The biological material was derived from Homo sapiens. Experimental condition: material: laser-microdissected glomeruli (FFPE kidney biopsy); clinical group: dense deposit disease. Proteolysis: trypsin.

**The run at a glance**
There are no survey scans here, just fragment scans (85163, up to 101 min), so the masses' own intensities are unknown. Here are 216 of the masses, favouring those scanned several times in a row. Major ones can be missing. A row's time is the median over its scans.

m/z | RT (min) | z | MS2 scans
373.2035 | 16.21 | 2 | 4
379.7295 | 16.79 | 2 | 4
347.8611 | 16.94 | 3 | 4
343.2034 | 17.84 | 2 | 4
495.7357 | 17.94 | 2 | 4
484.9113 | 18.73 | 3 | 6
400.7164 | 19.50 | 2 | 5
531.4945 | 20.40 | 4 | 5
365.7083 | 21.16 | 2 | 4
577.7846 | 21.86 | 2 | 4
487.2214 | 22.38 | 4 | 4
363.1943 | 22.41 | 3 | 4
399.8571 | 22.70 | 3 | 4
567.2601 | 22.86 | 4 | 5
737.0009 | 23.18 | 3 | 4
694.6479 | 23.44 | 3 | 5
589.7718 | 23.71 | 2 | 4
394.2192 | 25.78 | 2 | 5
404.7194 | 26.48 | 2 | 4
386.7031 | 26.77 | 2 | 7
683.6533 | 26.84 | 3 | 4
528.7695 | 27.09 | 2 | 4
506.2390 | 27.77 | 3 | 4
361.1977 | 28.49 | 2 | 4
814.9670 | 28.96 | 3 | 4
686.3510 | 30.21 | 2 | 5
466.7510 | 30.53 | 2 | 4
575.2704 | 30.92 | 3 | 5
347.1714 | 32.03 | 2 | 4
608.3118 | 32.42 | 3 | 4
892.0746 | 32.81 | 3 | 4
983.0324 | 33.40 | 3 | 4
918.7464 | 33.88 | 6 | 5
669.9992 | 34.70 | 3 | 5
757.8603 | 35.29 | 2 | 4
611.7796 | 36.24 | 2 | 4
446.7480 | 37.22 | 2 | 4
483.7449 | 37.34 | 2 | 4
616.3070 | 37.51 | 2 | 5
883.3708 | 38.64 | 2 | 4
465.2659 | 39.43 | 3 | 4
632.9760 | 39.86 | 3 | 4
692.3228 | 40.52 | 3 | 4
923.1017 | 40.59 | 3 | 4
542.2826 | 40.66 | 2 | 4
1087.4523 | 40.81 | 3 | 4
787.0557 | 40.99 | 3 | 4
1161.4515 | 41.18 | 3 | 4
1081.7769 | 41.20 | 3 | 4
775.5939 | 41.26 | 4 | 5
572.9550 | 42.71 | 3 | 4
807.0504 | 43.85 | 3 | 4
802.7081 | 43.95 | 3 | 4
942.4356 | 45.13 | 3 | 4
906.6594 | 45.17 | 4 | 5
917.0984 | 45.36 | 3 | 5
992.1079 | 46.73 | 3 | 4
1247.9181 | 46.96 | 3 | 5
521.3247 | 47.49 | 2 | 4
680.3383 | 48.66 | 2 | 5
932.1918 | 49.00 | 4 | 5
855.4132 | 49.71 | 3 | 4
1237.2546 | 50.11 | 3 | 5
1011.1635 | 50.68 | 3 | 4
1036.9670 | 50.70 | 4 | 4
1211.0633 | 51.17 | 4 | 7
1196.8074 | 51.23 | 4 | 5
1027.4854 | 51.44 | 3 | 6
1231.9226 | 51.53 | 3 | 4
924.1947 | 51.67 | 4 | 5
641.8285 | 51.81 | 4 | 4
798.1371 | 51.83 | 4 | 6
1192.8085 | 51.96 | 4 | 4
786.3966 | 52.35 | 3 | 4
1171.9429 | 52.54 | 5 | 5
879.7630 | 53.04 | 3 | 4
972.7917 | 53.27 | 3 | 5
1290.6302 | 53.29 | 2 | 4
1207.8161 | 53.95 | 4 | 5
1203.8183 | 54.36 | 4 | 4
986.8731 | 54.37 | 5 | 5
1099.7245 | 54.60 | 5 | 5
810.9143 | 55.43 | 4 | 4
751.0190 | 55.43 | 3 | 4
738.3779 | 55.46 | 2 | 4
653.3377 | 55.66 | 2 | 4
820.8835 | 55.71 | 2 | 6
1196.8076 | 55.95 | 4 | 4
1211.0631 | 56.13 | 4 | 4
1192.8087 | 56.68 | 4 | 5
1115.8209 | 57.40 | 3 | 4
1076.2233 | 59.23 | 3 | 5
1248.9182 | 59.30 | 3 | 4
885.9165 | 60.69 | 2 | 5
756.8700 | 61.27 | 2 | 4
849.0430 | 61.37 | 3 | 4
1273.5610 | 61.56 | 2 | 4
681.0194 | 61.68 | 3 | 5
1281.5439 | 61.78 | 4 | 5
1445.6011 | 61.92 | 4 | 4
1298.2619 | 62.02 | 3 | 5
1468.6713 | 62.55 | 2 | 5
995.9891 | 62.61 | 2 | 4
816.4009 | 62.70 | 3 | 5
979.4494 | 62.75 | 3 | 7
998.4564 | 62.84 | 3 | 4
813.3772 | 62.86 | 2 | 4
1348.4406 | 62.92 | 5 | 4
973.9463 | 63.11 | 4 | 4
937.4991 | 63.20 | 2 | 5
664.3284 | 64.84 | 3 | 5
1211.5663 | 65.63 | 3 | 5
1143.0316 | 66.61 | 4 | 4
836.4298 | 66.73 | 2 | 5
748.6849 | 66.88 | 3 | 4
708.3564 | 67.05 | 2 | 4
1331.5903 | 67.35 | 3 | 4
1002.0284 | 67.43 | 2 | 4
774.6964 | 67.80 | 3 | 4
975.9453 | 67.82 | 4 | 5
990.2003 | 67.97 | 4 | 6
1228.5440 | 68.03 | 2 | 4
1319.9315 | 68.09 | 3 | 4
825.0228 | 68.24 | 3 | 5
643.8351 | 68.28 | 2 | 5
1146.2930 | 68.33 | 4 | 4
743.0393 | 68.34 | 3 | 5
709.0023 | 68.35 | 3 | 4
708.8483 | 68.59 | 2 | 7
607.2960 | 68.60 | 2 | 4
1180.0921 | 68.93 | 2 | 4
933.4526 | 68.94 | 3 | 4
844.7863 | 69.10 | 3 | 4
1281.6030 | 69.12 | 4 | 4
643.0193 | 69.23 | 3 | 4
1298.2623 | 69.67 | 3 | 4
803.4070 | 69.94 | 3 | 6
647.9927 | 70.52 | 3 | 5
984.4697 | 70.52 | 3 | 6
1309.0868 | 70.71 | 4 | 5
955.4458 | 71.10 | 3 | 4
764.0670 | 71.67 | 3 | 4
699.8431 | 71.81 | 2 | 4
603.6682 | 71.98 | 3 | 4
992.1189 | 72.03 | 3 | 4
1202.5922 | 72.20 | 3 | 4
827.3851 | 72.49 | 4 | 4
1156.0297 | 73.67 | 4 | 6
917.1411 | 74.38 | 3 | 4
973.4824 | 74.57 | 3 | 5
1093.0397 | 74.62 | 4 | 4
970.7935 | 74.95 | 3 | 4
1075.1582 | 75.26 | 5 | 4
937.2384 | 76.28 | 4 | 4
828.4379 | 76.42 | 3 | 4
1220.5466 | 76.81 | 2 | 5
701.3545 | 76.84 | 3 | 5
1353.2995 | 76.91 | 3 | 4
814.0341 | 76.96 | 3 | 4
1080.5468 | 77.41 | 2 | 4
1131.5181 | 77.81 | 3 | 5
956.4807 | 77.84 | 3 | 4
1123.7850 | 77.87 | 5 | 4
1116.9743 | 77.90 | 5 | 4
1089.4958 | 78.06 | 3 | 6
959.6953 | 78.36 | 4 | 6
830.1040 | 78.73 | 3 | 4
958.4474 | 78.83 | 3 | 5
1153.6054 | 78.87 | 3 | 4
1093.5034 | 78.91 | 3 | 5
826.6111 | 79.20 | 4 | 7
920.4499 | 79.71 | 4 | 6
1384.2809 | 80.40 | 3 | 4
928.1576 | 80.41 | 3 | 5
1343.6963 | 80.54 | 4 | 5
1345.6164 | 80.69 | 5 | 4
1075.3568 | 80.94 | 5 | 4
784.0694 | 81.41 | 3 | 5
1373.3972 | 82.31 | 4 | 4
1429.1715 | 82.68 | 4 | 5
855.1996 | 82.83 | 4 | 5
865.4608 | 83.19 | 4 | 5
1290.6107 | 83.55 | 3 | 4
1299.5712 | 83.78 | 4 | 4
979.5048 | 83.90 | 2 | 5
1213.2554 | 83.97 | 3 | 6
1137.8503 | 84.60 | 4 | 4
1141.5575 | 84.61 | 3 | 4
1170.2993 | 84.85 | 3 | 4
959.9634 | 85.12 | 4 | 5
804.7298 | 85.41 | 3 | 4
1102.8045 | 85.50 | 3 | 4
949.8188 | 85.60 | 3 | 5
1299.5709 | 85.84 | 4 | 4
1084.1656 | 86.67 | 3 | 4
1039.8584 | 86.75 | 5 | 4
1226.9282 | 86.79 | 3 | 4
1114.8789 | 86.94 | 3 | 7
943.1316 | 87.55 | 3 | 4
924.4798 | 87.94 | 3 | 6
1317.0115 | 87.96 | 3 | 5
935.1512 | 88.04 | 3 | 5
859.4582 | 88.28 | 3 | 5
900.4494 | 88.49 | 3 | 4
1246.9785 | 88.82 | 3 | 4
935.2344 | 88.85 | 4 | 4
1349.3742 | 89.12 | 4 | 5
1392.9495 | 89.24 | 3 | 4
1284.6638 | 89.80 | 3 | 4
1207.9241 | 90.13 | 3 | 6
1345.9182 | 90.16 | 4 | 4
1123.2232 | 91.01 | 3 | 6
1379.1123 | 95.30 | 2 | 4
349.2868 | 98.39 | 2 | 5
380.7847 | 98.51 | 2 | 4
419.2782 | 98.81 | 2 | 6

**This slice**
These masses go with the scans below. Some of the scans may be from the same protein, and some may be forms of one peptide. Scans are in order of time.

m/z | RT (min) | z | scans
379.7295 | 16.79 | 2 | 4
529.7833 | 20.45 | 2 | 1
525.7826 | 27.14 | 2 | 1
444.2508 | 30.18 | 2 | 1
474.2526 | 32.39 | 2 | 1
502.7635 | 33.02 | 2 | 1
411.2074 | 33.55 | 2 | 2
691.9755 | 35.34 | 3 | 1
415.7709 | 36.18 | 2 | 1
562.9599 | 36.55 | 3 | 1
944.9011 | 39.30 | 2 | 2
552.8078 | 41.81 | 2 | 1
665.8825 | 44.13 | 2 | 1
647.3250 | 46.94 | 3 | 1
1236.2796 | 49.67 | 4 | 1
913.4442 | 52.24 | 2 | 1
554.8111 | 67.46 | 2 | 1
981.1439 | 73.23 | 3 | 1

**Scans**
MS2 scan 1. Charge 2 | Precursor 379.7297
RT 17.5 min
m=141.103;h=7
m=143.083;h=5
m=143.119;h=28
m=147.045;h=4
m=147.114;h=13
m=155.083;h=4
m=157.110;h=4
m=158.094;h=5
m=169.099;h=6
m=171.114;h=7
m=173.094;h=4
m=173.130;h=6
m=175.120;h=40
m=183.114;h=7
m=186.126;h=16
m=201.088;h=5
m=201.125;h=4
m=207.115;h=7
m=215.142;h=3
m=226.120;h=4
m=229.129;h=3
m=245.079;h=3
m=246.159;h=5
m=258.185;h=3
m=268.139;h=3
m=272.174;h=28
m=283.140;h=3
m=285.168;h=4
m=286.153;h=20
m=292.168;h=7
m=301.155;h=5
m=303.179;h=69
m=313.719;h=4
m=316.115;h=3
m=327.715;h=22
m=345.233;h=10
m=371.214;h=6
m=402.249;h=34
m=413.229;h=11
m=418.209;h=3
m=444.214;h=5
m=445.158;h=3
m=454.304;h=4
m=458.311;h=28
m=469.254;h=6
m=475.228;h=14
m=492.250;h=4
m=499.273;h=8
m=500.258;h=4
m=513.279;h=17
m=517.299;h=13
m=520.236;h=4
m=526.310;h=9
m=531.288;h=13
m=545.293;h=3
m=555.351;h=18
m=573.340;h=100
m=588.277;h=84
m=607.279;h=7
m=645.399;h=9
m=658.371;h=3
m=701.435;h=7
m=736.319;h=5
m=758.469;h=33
Sequence: GKDLVAR [90%]
From: Agrin (AGRN, O00468)
Fragment ions: y1-H2O at 157.110 | y1-NH3 at 158.094 | b2-NH3 at 169.099 | y1 at 175.120 | b2 at 186.126 | y2-NH3 at 229.129 | y2 at 246.159 | b3-H2O at 283.140 | b3 at 301.155 | y4 at 458.311 | y5 at 573.340 | y6 at 701.435

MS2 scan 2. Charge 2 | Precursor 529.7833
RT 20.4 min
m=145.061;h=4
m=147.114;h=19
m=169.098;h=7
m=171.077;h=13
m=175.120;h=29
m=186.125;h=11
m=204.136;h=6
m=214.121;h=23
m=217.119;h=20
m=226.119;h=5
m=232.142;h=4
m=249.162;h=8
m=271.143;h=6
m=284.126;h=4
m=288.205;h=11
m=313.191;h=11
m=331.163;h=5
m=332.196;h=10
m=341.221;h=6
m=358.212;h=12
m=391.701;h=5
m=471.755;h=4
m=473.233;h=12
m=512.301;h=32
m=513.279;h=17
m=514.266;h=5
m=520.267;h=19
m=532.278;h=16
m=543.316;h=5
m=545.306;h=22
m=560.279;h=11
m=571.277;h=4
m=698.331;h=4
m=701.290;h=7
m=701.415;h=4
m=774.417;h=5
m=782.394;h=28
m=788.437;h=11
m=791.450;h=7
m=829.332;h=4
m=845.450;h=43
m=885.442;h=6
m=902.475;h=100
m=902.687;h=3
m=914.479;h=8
Sequence: (cam)-VGGSGVNVNAK [85%]; something unlisted [15%]
From: Neuroblast differentiation-associated protein AHNAK (AHNAK, Q09666)
Fragment ions: GS internal at 145.061 | y1 at 147.114 | a2 at 186.125 | b2 at 214.121 | b3 at 271.143 | VNV internal at 313.191 | y3 at 332.196 | b6 at 514.266 | y5 at 545.306 | y8 at 788.437 | y9 at 845.450 | y10-NH3 at 885.442 | y10 at 902.475

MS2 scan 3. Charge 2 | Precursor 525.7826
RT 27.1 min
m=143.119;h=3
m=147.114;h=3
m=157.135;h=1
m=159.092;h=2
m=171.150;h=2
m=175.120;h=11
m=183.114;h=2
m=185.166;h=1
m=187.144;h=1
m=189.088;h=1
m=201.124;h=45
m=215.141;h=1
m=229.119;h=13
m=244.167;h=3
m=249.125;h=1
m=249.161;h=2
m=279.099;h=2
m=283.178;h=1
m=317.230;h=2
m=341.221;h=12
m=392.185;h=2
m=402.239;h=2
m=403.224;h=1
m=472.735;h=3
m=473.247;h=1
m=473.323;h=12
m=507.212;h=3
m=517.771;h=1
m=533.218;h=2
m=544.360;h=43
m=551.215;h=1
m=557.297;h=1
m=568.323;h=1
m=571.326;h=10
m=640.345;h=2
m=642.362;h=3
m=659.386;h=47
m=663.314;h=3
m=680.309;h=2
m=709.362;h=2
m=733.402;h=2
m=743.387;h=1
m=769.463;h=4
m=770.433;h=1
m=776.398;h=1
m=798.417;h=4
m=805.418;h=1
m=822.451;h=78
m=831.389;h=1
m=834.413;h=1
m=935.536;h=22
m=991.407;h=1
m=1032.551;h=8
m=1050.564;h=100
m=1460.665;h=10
Sequence: DLYDAGVK(me)R [90%]
From: Annexin A2 (ANXA2, P07355) (or a close relative)
Fragment ions: y1 at 175.120 | a2 at 201.124 | b2 at 229.119 | YD internal at 279.099 | y2 at 317.230 | b3 at 392.185 | y4 at 473.323 | b4 at 507.212 | y5 at 544.360 | y6-NH3 at 642.362 | y6 at 659.386 | y7-NH3 at 805.418 | y7 at 822.451 | y8 at 935.536 | parent at 1050.564

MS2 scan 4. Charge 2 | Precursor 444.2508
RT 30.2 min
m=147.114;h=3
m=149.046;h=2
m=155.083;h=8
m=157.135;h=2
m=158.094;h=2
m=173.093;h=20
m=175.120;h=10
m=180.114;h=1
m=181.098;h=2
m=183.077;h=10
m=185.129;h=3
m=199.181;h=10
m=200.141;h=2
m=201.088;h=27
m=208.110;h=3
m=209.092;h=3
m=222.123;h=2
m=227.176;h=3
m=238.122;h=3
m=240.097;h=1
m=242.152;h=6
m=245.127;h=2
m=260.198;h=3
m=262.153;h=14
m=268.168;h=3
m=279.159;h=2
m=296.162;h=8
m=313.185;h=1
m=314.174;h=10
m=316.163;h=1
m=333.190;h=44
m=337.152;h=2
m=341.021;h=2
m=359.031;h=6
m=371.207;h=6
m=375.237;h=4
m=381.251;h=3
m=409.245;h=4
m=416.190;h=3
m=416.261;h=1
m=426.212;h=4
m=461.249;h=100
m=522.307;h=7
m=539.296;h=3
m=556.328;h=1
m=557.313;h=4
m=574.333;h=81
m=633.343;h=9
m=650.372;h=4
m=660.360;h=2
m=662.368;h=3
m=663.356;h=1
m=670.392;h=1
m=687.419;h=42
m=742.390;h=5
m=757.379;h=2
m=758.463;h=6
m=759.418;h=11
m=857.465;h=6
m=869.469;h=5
Sequence: EALLQASR [99%]
From: Moesin (MSN, P26038)
Fragment ions: AL-CO internal at 157.135 | y1-NH3 at 158.094 | a2 at 173.093 | y1 at 175.120 | b2-H2O at 183.077 | AL internal at 185.129 | LL-CO internal at 199.181 | b2 at 201.088 | y4-H2O(2+) at 222.123 | LL internal at 227.176 | LQ internal at 242.152 | y2-NH3 at 245.127 | y2 at 262.153 | y5-NH3(2+) at 279.159 | b3-H2O at 296.162 | b3 at 314.174 | y3-NH3 at 316.163 | y3 at 333.190 | b4-H2O at 409.245 | y4 at 461.249 | y5-H2O at 556.328 | y5-NH3 at 557.313 | y5 at 574.333 | y6-NH3 at 670.392 | y6 at 687.419 | y7 at 758.463

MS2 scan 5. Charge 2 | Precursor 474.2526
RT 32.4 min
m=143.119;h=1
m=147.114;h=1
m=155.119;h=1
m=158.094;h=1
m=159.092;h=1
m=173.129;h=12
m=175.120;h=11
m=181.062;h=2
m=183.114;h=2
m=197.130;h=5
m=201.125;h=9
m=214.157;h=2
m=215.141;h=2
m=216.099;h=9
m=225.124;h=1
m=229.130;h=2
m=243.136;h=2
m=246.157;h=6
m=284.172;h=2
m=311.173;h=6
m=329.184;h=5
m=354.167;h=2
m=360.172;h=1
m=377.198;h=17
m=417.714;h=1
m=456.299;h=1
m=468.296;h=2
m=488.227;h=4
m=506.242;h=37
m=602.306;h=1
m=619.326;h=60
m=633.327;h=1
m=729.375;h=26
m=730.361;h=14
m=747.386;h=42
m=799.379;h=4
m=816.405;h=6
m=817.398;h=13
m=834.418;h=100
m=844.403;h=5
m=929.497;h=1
Sequence: ISQLEMAR [99%]
From: Moesin (MSN, P26038)
Fragment ions: y1-NH3 at 158.094 | a2 at 173.129 | y1 at 175.120 | b2-H2O at 183.114 | b2 at 201.125 | LE-CO internal at 215.141 | SQ internal at 216.099 | LE-H2O internal at 225.124 | y2-NH3 at 229.130 | LE internal at 243.136 | y2 at 246.157 | b3-H2O at 311.173 | b3 at 329.184 | y3-NH3 at 360.172 | y3 at 377.198 | y7(2+) at 417.714 | y4-H2O at 488.227 | y4 at 506.242 | y5-NH3 at 602.306 | y5 at 619.326 | y6-H2O at 729.375 | y6-NH3 at 730.361 | y6 at 747.386 | y7-H2O at 816.405 | y7-NH3 at 817.398 | y7 at 834.418

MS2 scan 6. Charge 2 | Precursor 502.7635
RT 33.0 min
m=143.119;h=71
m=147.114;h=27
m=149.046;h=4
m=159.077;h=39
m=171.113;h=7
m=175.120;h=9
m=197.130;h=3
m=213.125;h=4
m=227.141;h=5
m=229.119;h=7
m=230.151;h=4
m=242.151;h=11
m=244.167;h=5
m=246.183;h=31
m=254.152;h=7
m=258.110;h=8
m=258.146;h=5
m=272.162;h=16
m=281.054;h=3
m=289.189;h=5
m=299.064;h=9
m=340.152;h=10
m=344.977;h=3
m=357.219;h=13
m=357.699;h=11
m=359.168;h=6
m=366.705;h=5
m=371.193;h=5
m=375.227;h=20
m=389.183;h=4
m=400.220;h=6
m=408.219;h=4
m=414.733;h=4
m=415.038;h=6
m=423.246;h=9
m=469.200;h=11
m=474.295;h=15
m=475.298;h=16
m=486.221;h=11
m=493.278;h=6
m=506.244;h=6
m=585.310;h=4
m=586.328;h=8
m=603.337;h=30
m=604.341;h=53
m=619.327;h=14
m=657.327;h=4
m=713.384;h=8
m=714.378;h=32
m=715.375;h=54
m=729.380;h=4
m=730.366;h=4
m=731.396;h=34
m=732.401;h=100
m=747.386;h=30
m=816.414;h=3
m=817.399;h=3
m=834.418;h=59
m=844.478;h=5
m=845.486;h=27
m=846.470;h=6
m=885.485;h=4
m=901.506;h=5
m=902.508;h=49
Relative to scan 5, this peptide measures about 57.02 Da heavier. Shared peaks include that scan's y1, y4, y5, y6 and y7. Moved by the same mass: scan 5's b2 to 258.146.
Sequence: (cam)-ISQLEMAR [80%]; something unlisted [20%]
From: Moesin (MSN, P26038), if the peptide is right
Fragment ions: a1 at 143.119 | b1 at 171.113 | y1 at 175.120 | a2 at 230.151 | b2 at 258.146 | QLE internal at 371.193 | y4 at 506.244 | y5 at 619.327 | y6-H2O at 729.380 | y6-NH3 at 730.366 | y6 at 747.386 | y7-H2O at 816.414 | y7-NH3 at 817.399 | y7 at 834.418

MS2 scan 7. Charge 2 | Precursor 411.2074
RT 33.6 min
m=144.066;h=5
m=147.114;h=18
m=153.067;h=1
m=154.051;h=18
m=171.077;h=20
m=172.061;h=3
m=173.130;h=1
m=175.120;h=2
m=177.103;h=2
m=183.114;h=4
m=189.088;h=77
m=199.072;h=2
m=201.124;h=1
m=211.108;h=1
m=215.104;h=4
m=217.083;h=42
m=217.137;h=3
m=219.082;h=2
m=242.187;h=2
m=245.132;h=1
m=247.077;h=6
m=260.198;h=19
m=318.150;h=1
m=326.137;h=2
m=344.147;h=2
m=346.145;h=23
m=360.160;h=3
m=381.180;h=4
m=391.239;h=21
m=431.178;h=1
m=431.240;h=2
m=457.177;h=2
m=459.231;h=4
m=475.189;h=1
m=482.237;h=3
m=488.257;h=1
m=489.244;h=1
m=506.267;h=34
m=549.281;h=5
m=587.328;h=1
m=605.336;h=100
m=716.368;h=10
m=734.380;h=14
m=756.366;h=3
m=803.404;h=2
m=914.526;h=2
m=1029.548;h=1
Sequence: SEVDMLK [99%]
From: Annexin A2 (ANXA2, P07355) (or a close relative)
Fragment ions: y1 at 147.114 | a2 at 189.088 | b2-H2O at 199.072 | VD internal at 215.104 | b2 at 217.083 | ML-CO internal at 217.137 | DM-CO internal at 219.082 | y2-H2O at 242.187 | ML internal at 245.132 | DM internal at 247.077 | y2 at 260.198 | EVD-H2O internal at 326.137 | EVD internal at 344.147 | VDM internal at 346.145 | DML internal at 360.160 | y3 at 391.239 | b4 at 431.178 | VDML internal at 459.231 | EVDM internal at 475.189 | y4-H2O at 488.257 | y4-NH3 at 489.244 | y4 at 506.267 | y5-H2O at 587.328 | y5 at 605.336 | y6-H2O at 716.368 | y6 at 734.380

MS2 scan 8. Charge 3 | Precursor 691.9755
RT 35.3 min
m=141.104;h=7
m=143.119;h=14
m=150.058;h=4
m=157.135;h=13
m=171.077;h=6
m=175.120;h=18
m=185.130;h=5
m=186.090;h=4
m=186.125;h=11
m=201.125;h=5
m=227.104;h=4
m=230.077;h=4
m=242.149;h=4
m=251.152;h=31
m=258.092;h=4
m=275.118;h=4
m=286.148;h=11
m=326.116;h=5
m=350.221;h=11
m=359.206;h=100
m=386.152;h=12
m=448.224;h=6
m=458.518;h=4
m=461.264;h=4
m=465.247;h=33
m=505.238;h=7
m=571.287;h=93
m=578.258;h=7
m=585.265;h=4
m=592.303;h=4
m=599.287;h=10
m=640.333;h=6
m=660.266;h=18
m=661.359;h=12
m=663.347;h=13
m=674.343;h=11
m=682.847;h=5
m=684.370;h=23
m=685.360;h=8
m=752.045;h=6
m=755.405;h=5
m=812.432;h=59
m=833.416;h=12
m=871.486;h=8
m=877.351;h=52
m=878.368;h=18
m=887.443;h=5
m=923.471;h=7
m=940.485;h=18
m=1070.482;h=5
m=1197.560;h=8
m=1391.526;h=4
Sequence: (cam)-KFDGPC(cam)DPC(cam)QGALPDPSR [80%]; K(cam)FDGPC(cam)DPC(cam)QGALPDPSR [10%]
Localization is not certain.
From: Agrin (AGRN, O00468)
Fragment ions for the leading candidate: AL-CO internal at 157.135 | y1 at 175.120 | AL internal at 185.130 | QG internal at 186.090 | b1 at 186.125 | GAL internal at 242.149 | PC(cam) internal at 258.092 | y5(2+) at 286.148 | y3 at 359.206 | PC(cam)Q internal at 386.152 | b3 at 448.224 | b4 at 505.238 | y5 at 571.287 | b5-NH3 at 585.265 | y11(2+) at 599.287 | b11(2+) at 660.266 | y6 at 684.370 | y7 at 755.405 | y8 at 812.432 | b7 at 877.351 | y9-NH3 at 923.471 | y9 at 940.485 | y11 at 1197.560

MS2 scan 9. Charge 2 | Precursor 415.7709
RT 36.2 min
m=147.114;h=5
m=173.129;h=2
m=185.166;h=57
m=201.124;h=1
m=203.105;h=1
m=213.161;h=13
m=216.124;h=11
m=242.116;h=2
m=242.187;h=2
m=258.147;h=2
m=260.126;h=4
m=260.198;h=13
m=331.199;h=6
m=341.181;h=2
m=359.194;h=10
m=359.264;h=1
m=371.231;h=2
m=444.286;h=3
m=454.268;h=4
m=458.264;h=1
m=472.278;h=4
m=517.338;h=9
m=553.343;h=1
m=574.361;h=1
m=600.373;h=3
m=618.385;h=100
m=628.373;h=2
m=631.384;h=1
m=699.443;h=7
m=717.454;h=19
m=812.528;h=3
Sequence: unknown

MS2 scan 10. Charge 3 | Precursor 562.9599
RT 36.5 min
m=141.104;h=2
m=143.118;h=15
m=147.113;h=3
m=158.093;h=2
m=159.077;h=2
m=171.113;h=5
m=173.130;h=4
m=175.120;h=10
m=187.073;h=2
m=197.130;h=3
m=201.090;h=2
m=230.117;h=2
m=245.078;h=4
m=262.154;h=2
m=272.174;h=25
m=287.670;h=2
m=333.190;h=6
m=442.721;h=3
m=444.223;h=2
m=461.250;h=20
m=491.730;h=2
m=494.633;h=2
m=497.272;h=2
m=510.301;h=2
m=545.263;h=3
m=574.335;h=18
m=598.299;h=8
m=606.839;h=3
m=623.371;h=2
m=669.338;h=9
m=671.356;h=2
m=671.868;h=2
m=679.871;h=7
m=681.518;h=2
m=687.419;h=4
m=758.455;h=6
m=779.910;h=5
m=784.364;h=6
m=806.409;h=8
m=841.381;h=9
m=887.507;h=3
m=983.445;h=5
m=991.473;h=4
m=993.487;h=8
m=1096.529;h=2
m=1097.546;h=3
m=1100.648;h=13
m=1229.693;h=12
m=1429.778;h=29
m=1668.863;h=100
Compared with scan 4, the neutral mass is about 799.37 Da heavier. Shared peaks include that scan's y1, y2, y3, y4, y5, y6 and y7.
Sequence: QEAEEAK(me)EALLQASR [80%]; something unlisted [20%]
From: Moesin (MSN, P26038), if the peptide is right
Fragment ions: y1-NH3 at 158.093 | AS internal at 159.077 | y1 at 175.120 | EA internal at 201.090 | a2 at 230.117 | y2 at 262.154 | y5(2+) at 287.670 | y3 at 333.190 | y4-NH3 at 444.223 | y4 at 461.250 | b9-H2O(2+) at 491.730 | y5 at 574.335 | y11-NH3(2+) at 606.839 | b12-NH3(2+) at 669.338 | y12-NH3(2+) at 671.356 | y12(2+) at 679.871 | y6 at 687.419 | y7 at 758.455 | y14(2+) at 779.910 | y8 at 887.507 | b9-NH3 at 983.445 | b10-NH3 at 1096.529 | y10 at 1100.648 | y11 at 1229.693 | y13 at 1429.778

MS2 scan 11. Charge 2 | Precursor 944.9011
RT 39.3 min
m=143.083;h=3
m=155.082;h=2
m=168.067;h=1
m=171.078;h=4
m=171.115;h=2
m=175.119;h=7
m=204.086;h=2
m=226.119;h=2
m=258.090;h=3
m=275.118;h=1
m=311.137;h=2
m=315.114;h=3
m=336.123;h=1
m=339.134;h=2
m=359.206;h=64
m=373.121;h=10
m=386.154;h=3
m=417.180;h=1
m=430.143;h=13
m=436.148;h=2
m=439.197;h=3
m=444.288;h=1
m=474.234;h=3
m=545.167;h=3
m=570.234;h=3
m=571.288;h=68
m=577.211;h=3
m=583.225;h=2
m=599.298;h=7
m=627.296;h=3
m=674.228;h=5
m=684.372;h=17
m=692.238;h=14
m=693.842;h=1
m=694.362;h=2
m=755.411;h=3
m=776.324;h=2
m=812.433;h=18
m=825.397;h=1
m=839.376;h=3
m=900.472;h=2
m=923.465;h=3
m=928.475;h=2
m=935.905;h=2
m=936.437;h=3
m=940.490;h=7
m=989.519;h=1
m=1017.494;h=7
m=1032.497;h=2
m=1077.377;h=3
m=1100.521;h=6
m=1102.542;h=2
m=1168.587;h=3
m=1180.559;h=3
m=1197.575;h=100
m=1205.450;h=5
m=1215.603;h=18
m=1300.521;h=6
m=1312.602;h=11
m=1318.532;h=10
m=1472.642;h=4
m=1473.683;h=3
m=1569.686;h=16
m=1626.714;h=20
Sequence: FDGPC(cam)DPC(cam)QGALPDPSR [99%]
From: Agrin (AGRN, O00468)
Fragment ions: GP internal at 155.082 | y1 at 175.119 | PC(cam) internal at 258.090 | GPC(cam) internal at 315.114 | y3 at 359.206 | PC(cam)D internal at 373.121 | PC(cam)Q internal at 386.154 | b4 at 417.180 | DGPC(cam) internal at 430.143 | y4 at 474.234 | y5 at 571.288 | b5 at 577.211 | y11(2+) at 599.298 | PC(cam)QGAL internal at 627.296 | b6-H2O at 674.228 | y6 at 684.372 | b6 at 692.238 | y7 at 755.411 | y8 at 812.433 | y9-NH3 at 923.465 | parent-H2O(2+) at 935.905 | y9 at 940.490 | b9 at 1077.377 | y10 at 1100.521 | y11-NH3 at 1180.559 | y11 at 1197.575 | b11 at 1205.450 | b12-H2O at 1300.521 | y12 at 1312.602 | b12 at 1318.532 | y13 at 1472.642 | y14 at 1569.686 | y15 at 1626.714

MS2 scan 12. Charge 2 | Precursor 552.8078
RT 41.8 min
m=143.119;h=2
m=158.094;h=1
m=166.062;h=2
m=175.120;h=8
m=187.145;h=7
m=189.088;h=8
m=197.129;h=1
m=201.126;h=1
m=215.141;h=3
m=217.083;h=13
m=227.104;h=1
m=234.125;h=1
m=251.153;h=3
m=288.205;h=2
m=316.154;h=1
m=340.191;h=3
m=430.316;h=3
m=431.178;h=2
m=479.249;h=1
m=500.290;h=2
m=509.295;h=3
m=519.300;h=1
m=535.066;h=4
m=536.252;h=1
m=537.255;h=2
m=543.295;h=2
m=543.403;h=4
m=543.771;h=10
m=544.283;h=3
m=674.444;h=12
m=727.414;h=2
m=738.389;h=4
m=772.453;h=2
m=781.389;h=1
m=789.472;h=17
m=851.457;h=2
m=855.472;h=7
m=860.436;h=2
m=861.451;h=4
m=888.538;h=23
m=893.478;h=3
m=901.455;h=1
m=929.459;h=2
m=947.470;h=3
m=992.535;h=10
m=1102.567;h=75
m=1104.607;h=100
Relative to scan 7, the neutral mass is about 283.20 Da heavier. Shared peaks include that scan's b2 and b4. Moved by the same mass: that scan's y1 to 430.316 (y3 here), y2 to 543.403 (y4 here), y3 to 674.444 (y5 here), y4 to 789.472 (y6 here), y5 to 888.538 (y7 here).
Sequence: SEVDMLK(me)IR [90%]
From: Annexin A2 (ANXA2, P07355) (or a close relative)
Fragment ions: y1-NH3 at 158.094 | y1 at 175.120 | a2 at 189.088 | b2 at 217.083 | y2 at 288.205 | b3 at 316.154 | y3 at 430.316 | b4 at 431.178 | y8-H2O(2+) at 500.290 | y8(2+) at 509.295 | y4 at 543.403 | y5 at 674.444 | y6 at 789.472 | y7 at 888.538

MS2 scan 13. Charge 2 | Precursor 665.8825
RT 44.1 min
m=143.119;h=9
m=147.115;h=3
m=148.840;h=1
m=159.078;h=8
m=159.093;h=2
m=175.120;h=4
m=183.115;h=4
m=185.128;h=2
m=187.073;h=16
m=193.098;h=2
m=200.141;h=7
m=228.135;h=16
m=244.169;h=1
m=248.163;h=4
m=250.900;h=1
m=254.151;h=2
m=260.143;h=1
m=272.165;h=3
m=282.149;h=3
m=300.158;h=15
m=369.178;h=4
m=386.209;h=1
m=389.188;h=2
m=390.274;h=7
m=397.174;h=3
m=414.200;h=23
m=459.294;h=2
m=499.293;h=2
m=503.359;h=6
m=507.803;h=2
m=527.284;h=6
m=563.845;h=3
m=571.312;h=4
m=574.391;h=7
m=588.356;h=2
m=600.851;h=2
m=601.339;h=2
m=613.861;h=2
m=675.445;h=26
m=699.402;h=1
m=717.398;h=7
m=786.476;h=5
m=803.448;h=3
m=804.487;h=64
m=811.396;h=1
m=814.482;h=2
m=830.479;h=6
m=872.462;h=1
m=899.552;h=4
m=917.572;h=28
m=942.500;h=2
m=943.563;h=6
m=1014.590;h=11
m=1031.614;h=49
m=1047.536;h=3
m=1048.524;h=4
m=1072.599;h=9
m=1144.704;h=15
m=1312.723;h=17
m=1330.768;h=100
Sequence: DALNIETAIK(me)TK [85%]; something unlisted [15%]
From: Annexin A2 (ANXA2, P07355) (or a close relative)
Fragment ions: y1 at 147.115 | a2 at 159.078 | AL internal at 185.128 | b2 at 187.073 | LN-CO internal at 200.141 | LN internal at 228.135 | K(me)T internal at 244.169 | y2 at 248.163 | a3 at 272.165 | b3-H2O at 282.149 | b3 at 300.158 | a4 at 386.209 | y3 at 390.274 | b4-NH3 at 397.174 | b4 at 414.200 | y8(2+) at 459.294 | a5 at 499.293 | y4 at 503.359 | y9-NH3(2+) at 507.803 | b5 at 527.284 | y10-H2O(2+) at 563.845 | y5 at 574.391 | y6 at 675.445 | y7-H2O at 786.476 | y7 at 804.487 | b8-NH3 at 811.396 | y8-H2O at 899.552 | y8 at 917.572 | y9-NH3 at 1014.590 | y9 at 1031.614 | y10 at 1144.704 | parent at 1330.768

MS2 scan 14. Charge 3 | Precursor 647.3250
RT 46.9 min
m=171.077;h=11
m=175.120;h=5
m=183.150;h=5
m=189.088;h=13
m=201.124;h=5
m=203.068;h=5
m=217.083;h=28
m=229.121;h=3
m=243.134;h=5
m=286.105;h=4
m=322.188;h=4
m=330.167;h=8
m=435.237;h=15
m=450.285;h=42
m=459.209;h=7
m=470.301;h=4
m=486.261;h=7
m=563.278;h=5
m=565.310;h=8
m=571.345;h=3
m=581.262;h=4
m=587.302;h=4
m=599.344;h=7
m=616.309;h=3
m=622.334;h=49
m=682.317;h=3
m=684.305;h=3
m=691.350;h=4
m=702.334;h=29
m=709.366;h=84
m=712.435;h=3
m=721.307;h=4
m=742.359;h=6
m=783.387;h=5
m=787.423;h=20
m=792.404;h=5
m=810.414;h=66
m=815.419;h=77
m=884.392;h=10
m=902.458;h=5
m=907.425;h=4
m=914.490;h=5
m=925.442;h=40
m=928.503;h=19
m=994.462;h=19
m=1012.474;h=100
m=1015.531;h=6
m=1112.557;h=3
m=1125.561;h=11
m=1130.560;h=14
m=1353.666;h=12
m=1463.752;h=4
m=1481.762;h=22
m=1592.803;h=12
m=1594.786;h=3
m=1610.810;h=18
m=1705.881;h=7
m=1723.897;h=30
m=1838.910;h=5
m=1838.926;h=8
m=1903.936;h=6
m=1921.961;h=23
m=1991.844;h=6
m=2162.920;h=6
Sequence: TDLEKDIISDTSGDFRK [99%]
From: Annexin A2 (ANXA2, P07355) (or a close relative)
Fragment ions: a2 at 189.088 | IS internal at 201.124 | SD internal at 203.068 | b2 at 217.083 | DL internal at 229.121 | LE internal at 243.134 | b3 at 330.167 | y3 at 450.285 | b4 at 459.209 | KDII internal at 470.301 | DLEK internal at 486.261 | y10(2+) at 563.278 | y4 at 565.310 | b5 at 587.302 | b11(2+) at 616.309 | y5 at 622.334 | y6-H2O at 691.350 | b6 at 702.334 | y6 at 709.366 | a7 at 787.423 | y7-H2O at 792.404 | y7 at 810.414 | b7 at 815.419 | y8-H2O at 907.425 | y8 at 925.442 | b8 at 928.503 | y9-H2O at 994.462 | y9 at 1012.474 | b9 at 1015.531 | b10-H2O at 1112.557 | y10 at 1125.561 | b10 at 1130.560 | y12 at 1353.666 | y13-H2O at 1463.752 | y13 at 1481.762 | y14-H2O at 1592.803 | y14 at 1610.810 | y15-H2O at 1705.881 | y15 at 1723.897 | y16 at 1838.910

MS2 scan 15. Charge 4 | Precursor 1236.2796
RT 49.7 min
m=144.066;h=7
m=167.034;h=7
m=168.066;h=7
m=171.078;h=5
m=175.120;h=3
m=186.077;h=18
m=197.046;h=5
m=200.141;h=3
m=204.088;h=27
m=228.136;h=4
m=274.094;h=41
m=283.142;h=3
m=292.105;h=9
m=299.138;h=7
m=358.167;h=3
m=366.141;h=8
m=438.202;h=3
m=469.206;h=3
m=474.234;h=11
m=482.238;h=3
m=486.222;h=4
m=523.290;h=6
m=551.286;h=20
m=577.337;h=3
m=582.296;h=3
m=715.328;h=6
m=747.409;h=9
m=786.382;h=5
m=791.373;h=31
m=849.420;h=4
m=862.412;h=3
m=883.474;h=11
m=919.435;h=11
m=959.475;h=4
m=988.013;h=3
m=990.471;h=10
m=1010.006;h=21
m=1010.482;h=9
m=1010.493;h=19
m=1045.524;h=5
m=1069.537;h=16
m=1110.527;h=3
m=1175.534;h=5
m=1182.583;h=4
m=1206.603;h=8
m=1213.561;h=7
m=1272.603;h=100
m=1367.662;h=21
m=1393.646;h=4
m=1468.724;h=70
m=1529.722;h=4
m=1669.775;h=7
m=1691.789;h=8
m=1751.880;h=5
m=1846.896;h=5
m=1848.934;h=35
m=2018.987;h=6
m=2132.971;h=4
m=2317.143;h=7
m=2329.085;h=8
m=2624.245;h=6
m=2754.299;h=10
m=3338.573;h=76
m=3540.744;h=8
Sequence: unassigned

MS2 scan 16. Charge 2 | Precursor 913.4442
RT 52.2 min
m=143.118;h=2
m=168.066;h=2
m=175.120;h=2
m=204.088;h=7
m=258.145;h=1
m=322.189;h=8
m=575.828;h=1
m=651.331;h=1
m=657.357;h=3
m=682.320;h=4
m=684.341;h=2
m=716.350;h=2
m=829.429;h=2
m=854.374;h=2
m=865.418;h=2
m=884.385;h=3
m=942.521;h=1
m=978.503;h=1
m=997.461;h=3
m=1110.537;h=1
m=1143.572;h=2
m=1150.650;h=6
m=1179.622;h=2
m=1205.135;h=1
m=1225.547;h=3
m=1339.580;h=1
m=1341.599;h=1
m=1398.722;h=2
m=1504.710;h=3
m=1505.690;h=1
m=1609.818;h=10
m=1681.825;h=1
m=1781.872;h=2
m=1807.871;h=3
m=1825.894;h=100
Sequence: TDLEK(me)DIISDTSGDFR [75%]; TDLEKD(me)IISDTSGDFR [10%]; something unlisted [15%]
Localization is not certain.
From: Annexin A2 (ANXA2, P07355) (or a close relative)
Fragment ions for the leading candidate: y1 at 175.120 | y2 at 322.189 | y6 at 682.320 | y12(2+) at 684.341 | b6 at 716.350 | b7 at 829.429 | y8 at 884.385 | b8 at 942.521 | y9 at 997.461 | y10 at 1110.537 | b14 at 1504.710 | y14 at 1609.818 | parent at 1825.894

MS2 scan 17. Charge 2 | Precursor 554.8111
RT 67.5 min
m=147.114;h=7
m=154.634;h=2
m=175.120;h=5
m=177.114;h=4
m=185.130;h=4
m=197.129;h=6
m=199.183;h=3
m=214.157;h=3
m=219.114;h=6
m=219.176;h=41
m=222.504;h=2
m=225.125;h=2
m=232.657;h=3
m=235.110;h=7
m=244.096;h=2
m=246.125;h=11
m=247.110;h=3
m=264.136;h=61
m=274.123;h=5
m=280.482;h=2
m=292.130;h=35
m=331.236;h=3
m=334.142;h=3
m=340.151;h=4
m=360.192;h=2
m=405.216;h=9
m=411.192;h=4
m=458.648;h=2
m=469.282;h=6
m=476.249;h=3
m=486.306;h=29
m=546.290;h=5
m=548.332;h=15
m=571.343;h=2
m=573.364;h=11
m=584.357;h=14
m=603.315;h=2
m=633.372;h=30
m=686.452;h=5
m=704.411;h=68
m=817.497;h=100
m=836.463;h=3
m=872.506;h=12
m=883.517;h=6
Sequence: (cam)-SFLAFPTLR [65%]; something unlisted [35%]
From: Agrin (AGRN, O00468), if the peptide is right
Fragment ions: y1 at 175.120 | LA internal at 185.130 | AF internal at 219.114 | a2 at 264.136 | b2-H2O at 274.123 | b2 at 292.130 | b3 at 405.216 | y4-NH3 at 469.282 | b4 at 476.249 | y4 at 486.306 | y5 at 633.372 | y6 at 704.411 | y7 at 817.497

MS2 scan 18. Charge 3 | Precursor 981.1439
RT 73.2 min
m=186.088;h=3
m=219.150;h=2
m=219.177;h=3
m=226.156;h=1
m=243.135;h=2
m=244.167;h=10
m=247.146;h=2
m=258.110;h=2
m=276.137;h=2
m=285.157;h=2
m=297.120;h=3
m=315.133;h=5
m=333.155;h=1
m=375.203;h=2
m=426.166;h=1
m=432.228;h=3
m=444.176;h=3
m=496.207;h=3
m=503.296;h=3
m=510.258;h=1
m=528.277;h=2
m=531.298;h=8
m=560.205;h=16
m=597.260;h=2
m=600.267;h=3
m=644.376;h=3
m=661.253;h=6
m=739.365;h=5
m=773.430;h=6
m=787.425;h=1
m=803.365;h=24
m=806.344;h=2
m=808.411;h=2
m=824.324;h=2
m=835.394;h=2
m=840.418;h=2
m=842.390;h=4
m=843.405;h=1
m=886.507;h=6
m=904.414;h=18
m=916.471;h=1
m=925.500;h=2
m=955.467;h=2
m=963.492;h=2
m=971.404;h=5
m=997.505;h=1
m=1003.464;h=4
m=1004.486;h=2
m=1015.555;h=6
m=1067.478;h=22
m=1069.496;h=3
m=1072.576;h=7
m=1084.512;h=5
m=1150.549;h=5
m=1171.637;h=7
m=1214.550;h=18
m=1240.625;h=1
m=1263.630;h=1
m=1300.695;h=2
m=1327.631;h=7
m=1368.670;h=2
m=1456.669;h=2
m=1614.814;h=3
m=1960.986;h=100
Sequence: VFQGVLELEGVEGQELFYTPEM(ox)ADPK [99%]
From: Agrin (AGRN, O00468)
Fragment ions: QG internal at 186.088 | a2 at 219.150 | y2-H2O at 226.156 | LE internal at 243.135 | y2 at 244.167 | b2 at 247.146 | QE internal at 258.110 | FQ internal at 276.137 | QGV internal at 285.157 | EGQ-H2O internal at 297.120 | EGQ internal at 315.133 | b3 at 375.203 | b4 at 432.228 | EGQE internal at 444.176 | b5 at 531.298 | PEM(ox)AD internal at 560.205 | b6 at 644.376 | y7-CH4SO at 739.365 | b7 at 773.430 | y7 at 803.365 | y8-CH4SO at 840.418 | b8 at 886.507 | y8 at 904.414 | b9 at 1015.555 | y9 at 1067.478 | b10 at 1072.576 | y10-CH4SO at 1150.549 | b11 at 1171.637 | y10 at 1214.550 | y11-CH4SO at 1263.630 | b12 at 1300.695 | y11 at 1327.631 | y12 at 1456.669 | b15 at 1614.814

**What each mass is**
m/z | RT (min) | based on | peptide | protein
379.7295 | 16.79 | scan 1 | GKDLVAR | AGRN
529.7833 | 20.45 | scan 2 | (cam)-VGGSGVNVNAK | AHNAK
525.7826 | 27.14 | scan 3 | DLYDAGVK(me)R | ANXA2 (or a close relative)
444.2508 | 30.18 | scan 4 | EALLQASR | MSN
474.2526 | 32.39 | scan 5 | ISQLEMAR | MSN
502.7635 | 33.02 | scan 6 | (cam)-ISQLEMAR (uncertain) | MSN, if the peptide is right
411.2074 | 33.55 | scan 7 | SEVDMLK | ANXA2 (or a close relative)
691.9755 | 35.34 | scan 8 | (cam)-KFDGPC(cam)DPC(cam)QGALPDPSR (site uncertain) | AGRN
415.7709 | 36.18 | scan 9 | no label | -
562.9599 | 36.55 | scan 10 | QEAEEAK(me)EALLQASR (uncertain) | MSN, if the peptide is right
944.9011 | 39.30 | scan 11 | FDGPC(cam)DPC(cam)QGALPDPSR | AGRN
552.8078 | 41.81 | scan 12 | SEVDMLK(me)IR | ANXA2 (or a close relative)
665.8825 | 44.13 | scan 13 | DALNIETAIK(me)TK | ANXA2 (or a close relative)
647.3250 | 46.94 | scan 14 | TDLEKDIISDTSGDFRK | ANXA2 (or a close relative)
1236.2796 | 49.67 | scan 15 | no label | -
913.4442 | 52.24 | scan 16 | TDLEK(me)DIISDTSGDFR (site uncertain) | ANXA2 (or a close relative)
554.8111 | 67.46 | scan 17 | (cam)-SFLAFPTLR (uncertain) | AGRN, if the peptide is right
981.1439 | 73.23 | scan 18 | VFQGVLELEGVEGQELFYTPEM(ox)ADPK | AGRN

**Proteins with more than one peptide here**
- Scans 1, 8, 11 and 18: 4 peptides of Agrin (AGRN, O00468). These scans cover residues 76-82, 312-329 and 1133-1158 of its 2068 residues. Scan 17 may belong here too.
- Scans 3, 7, 12, 13, 14 and 16: 6 peptides of Annexin A2 (ANXA2, P07355). These scans cover residues 38-49, 153-169, 197-205 and 296-304 of its 339 residues. Each could also come from a close relative.
- Scans 4 and 5: 2 peptides of Moesin (MSN, P26038). These scans cover residues 401-408 and 428-435 of its 577 residues. Scans 6 and 10 may belong here too.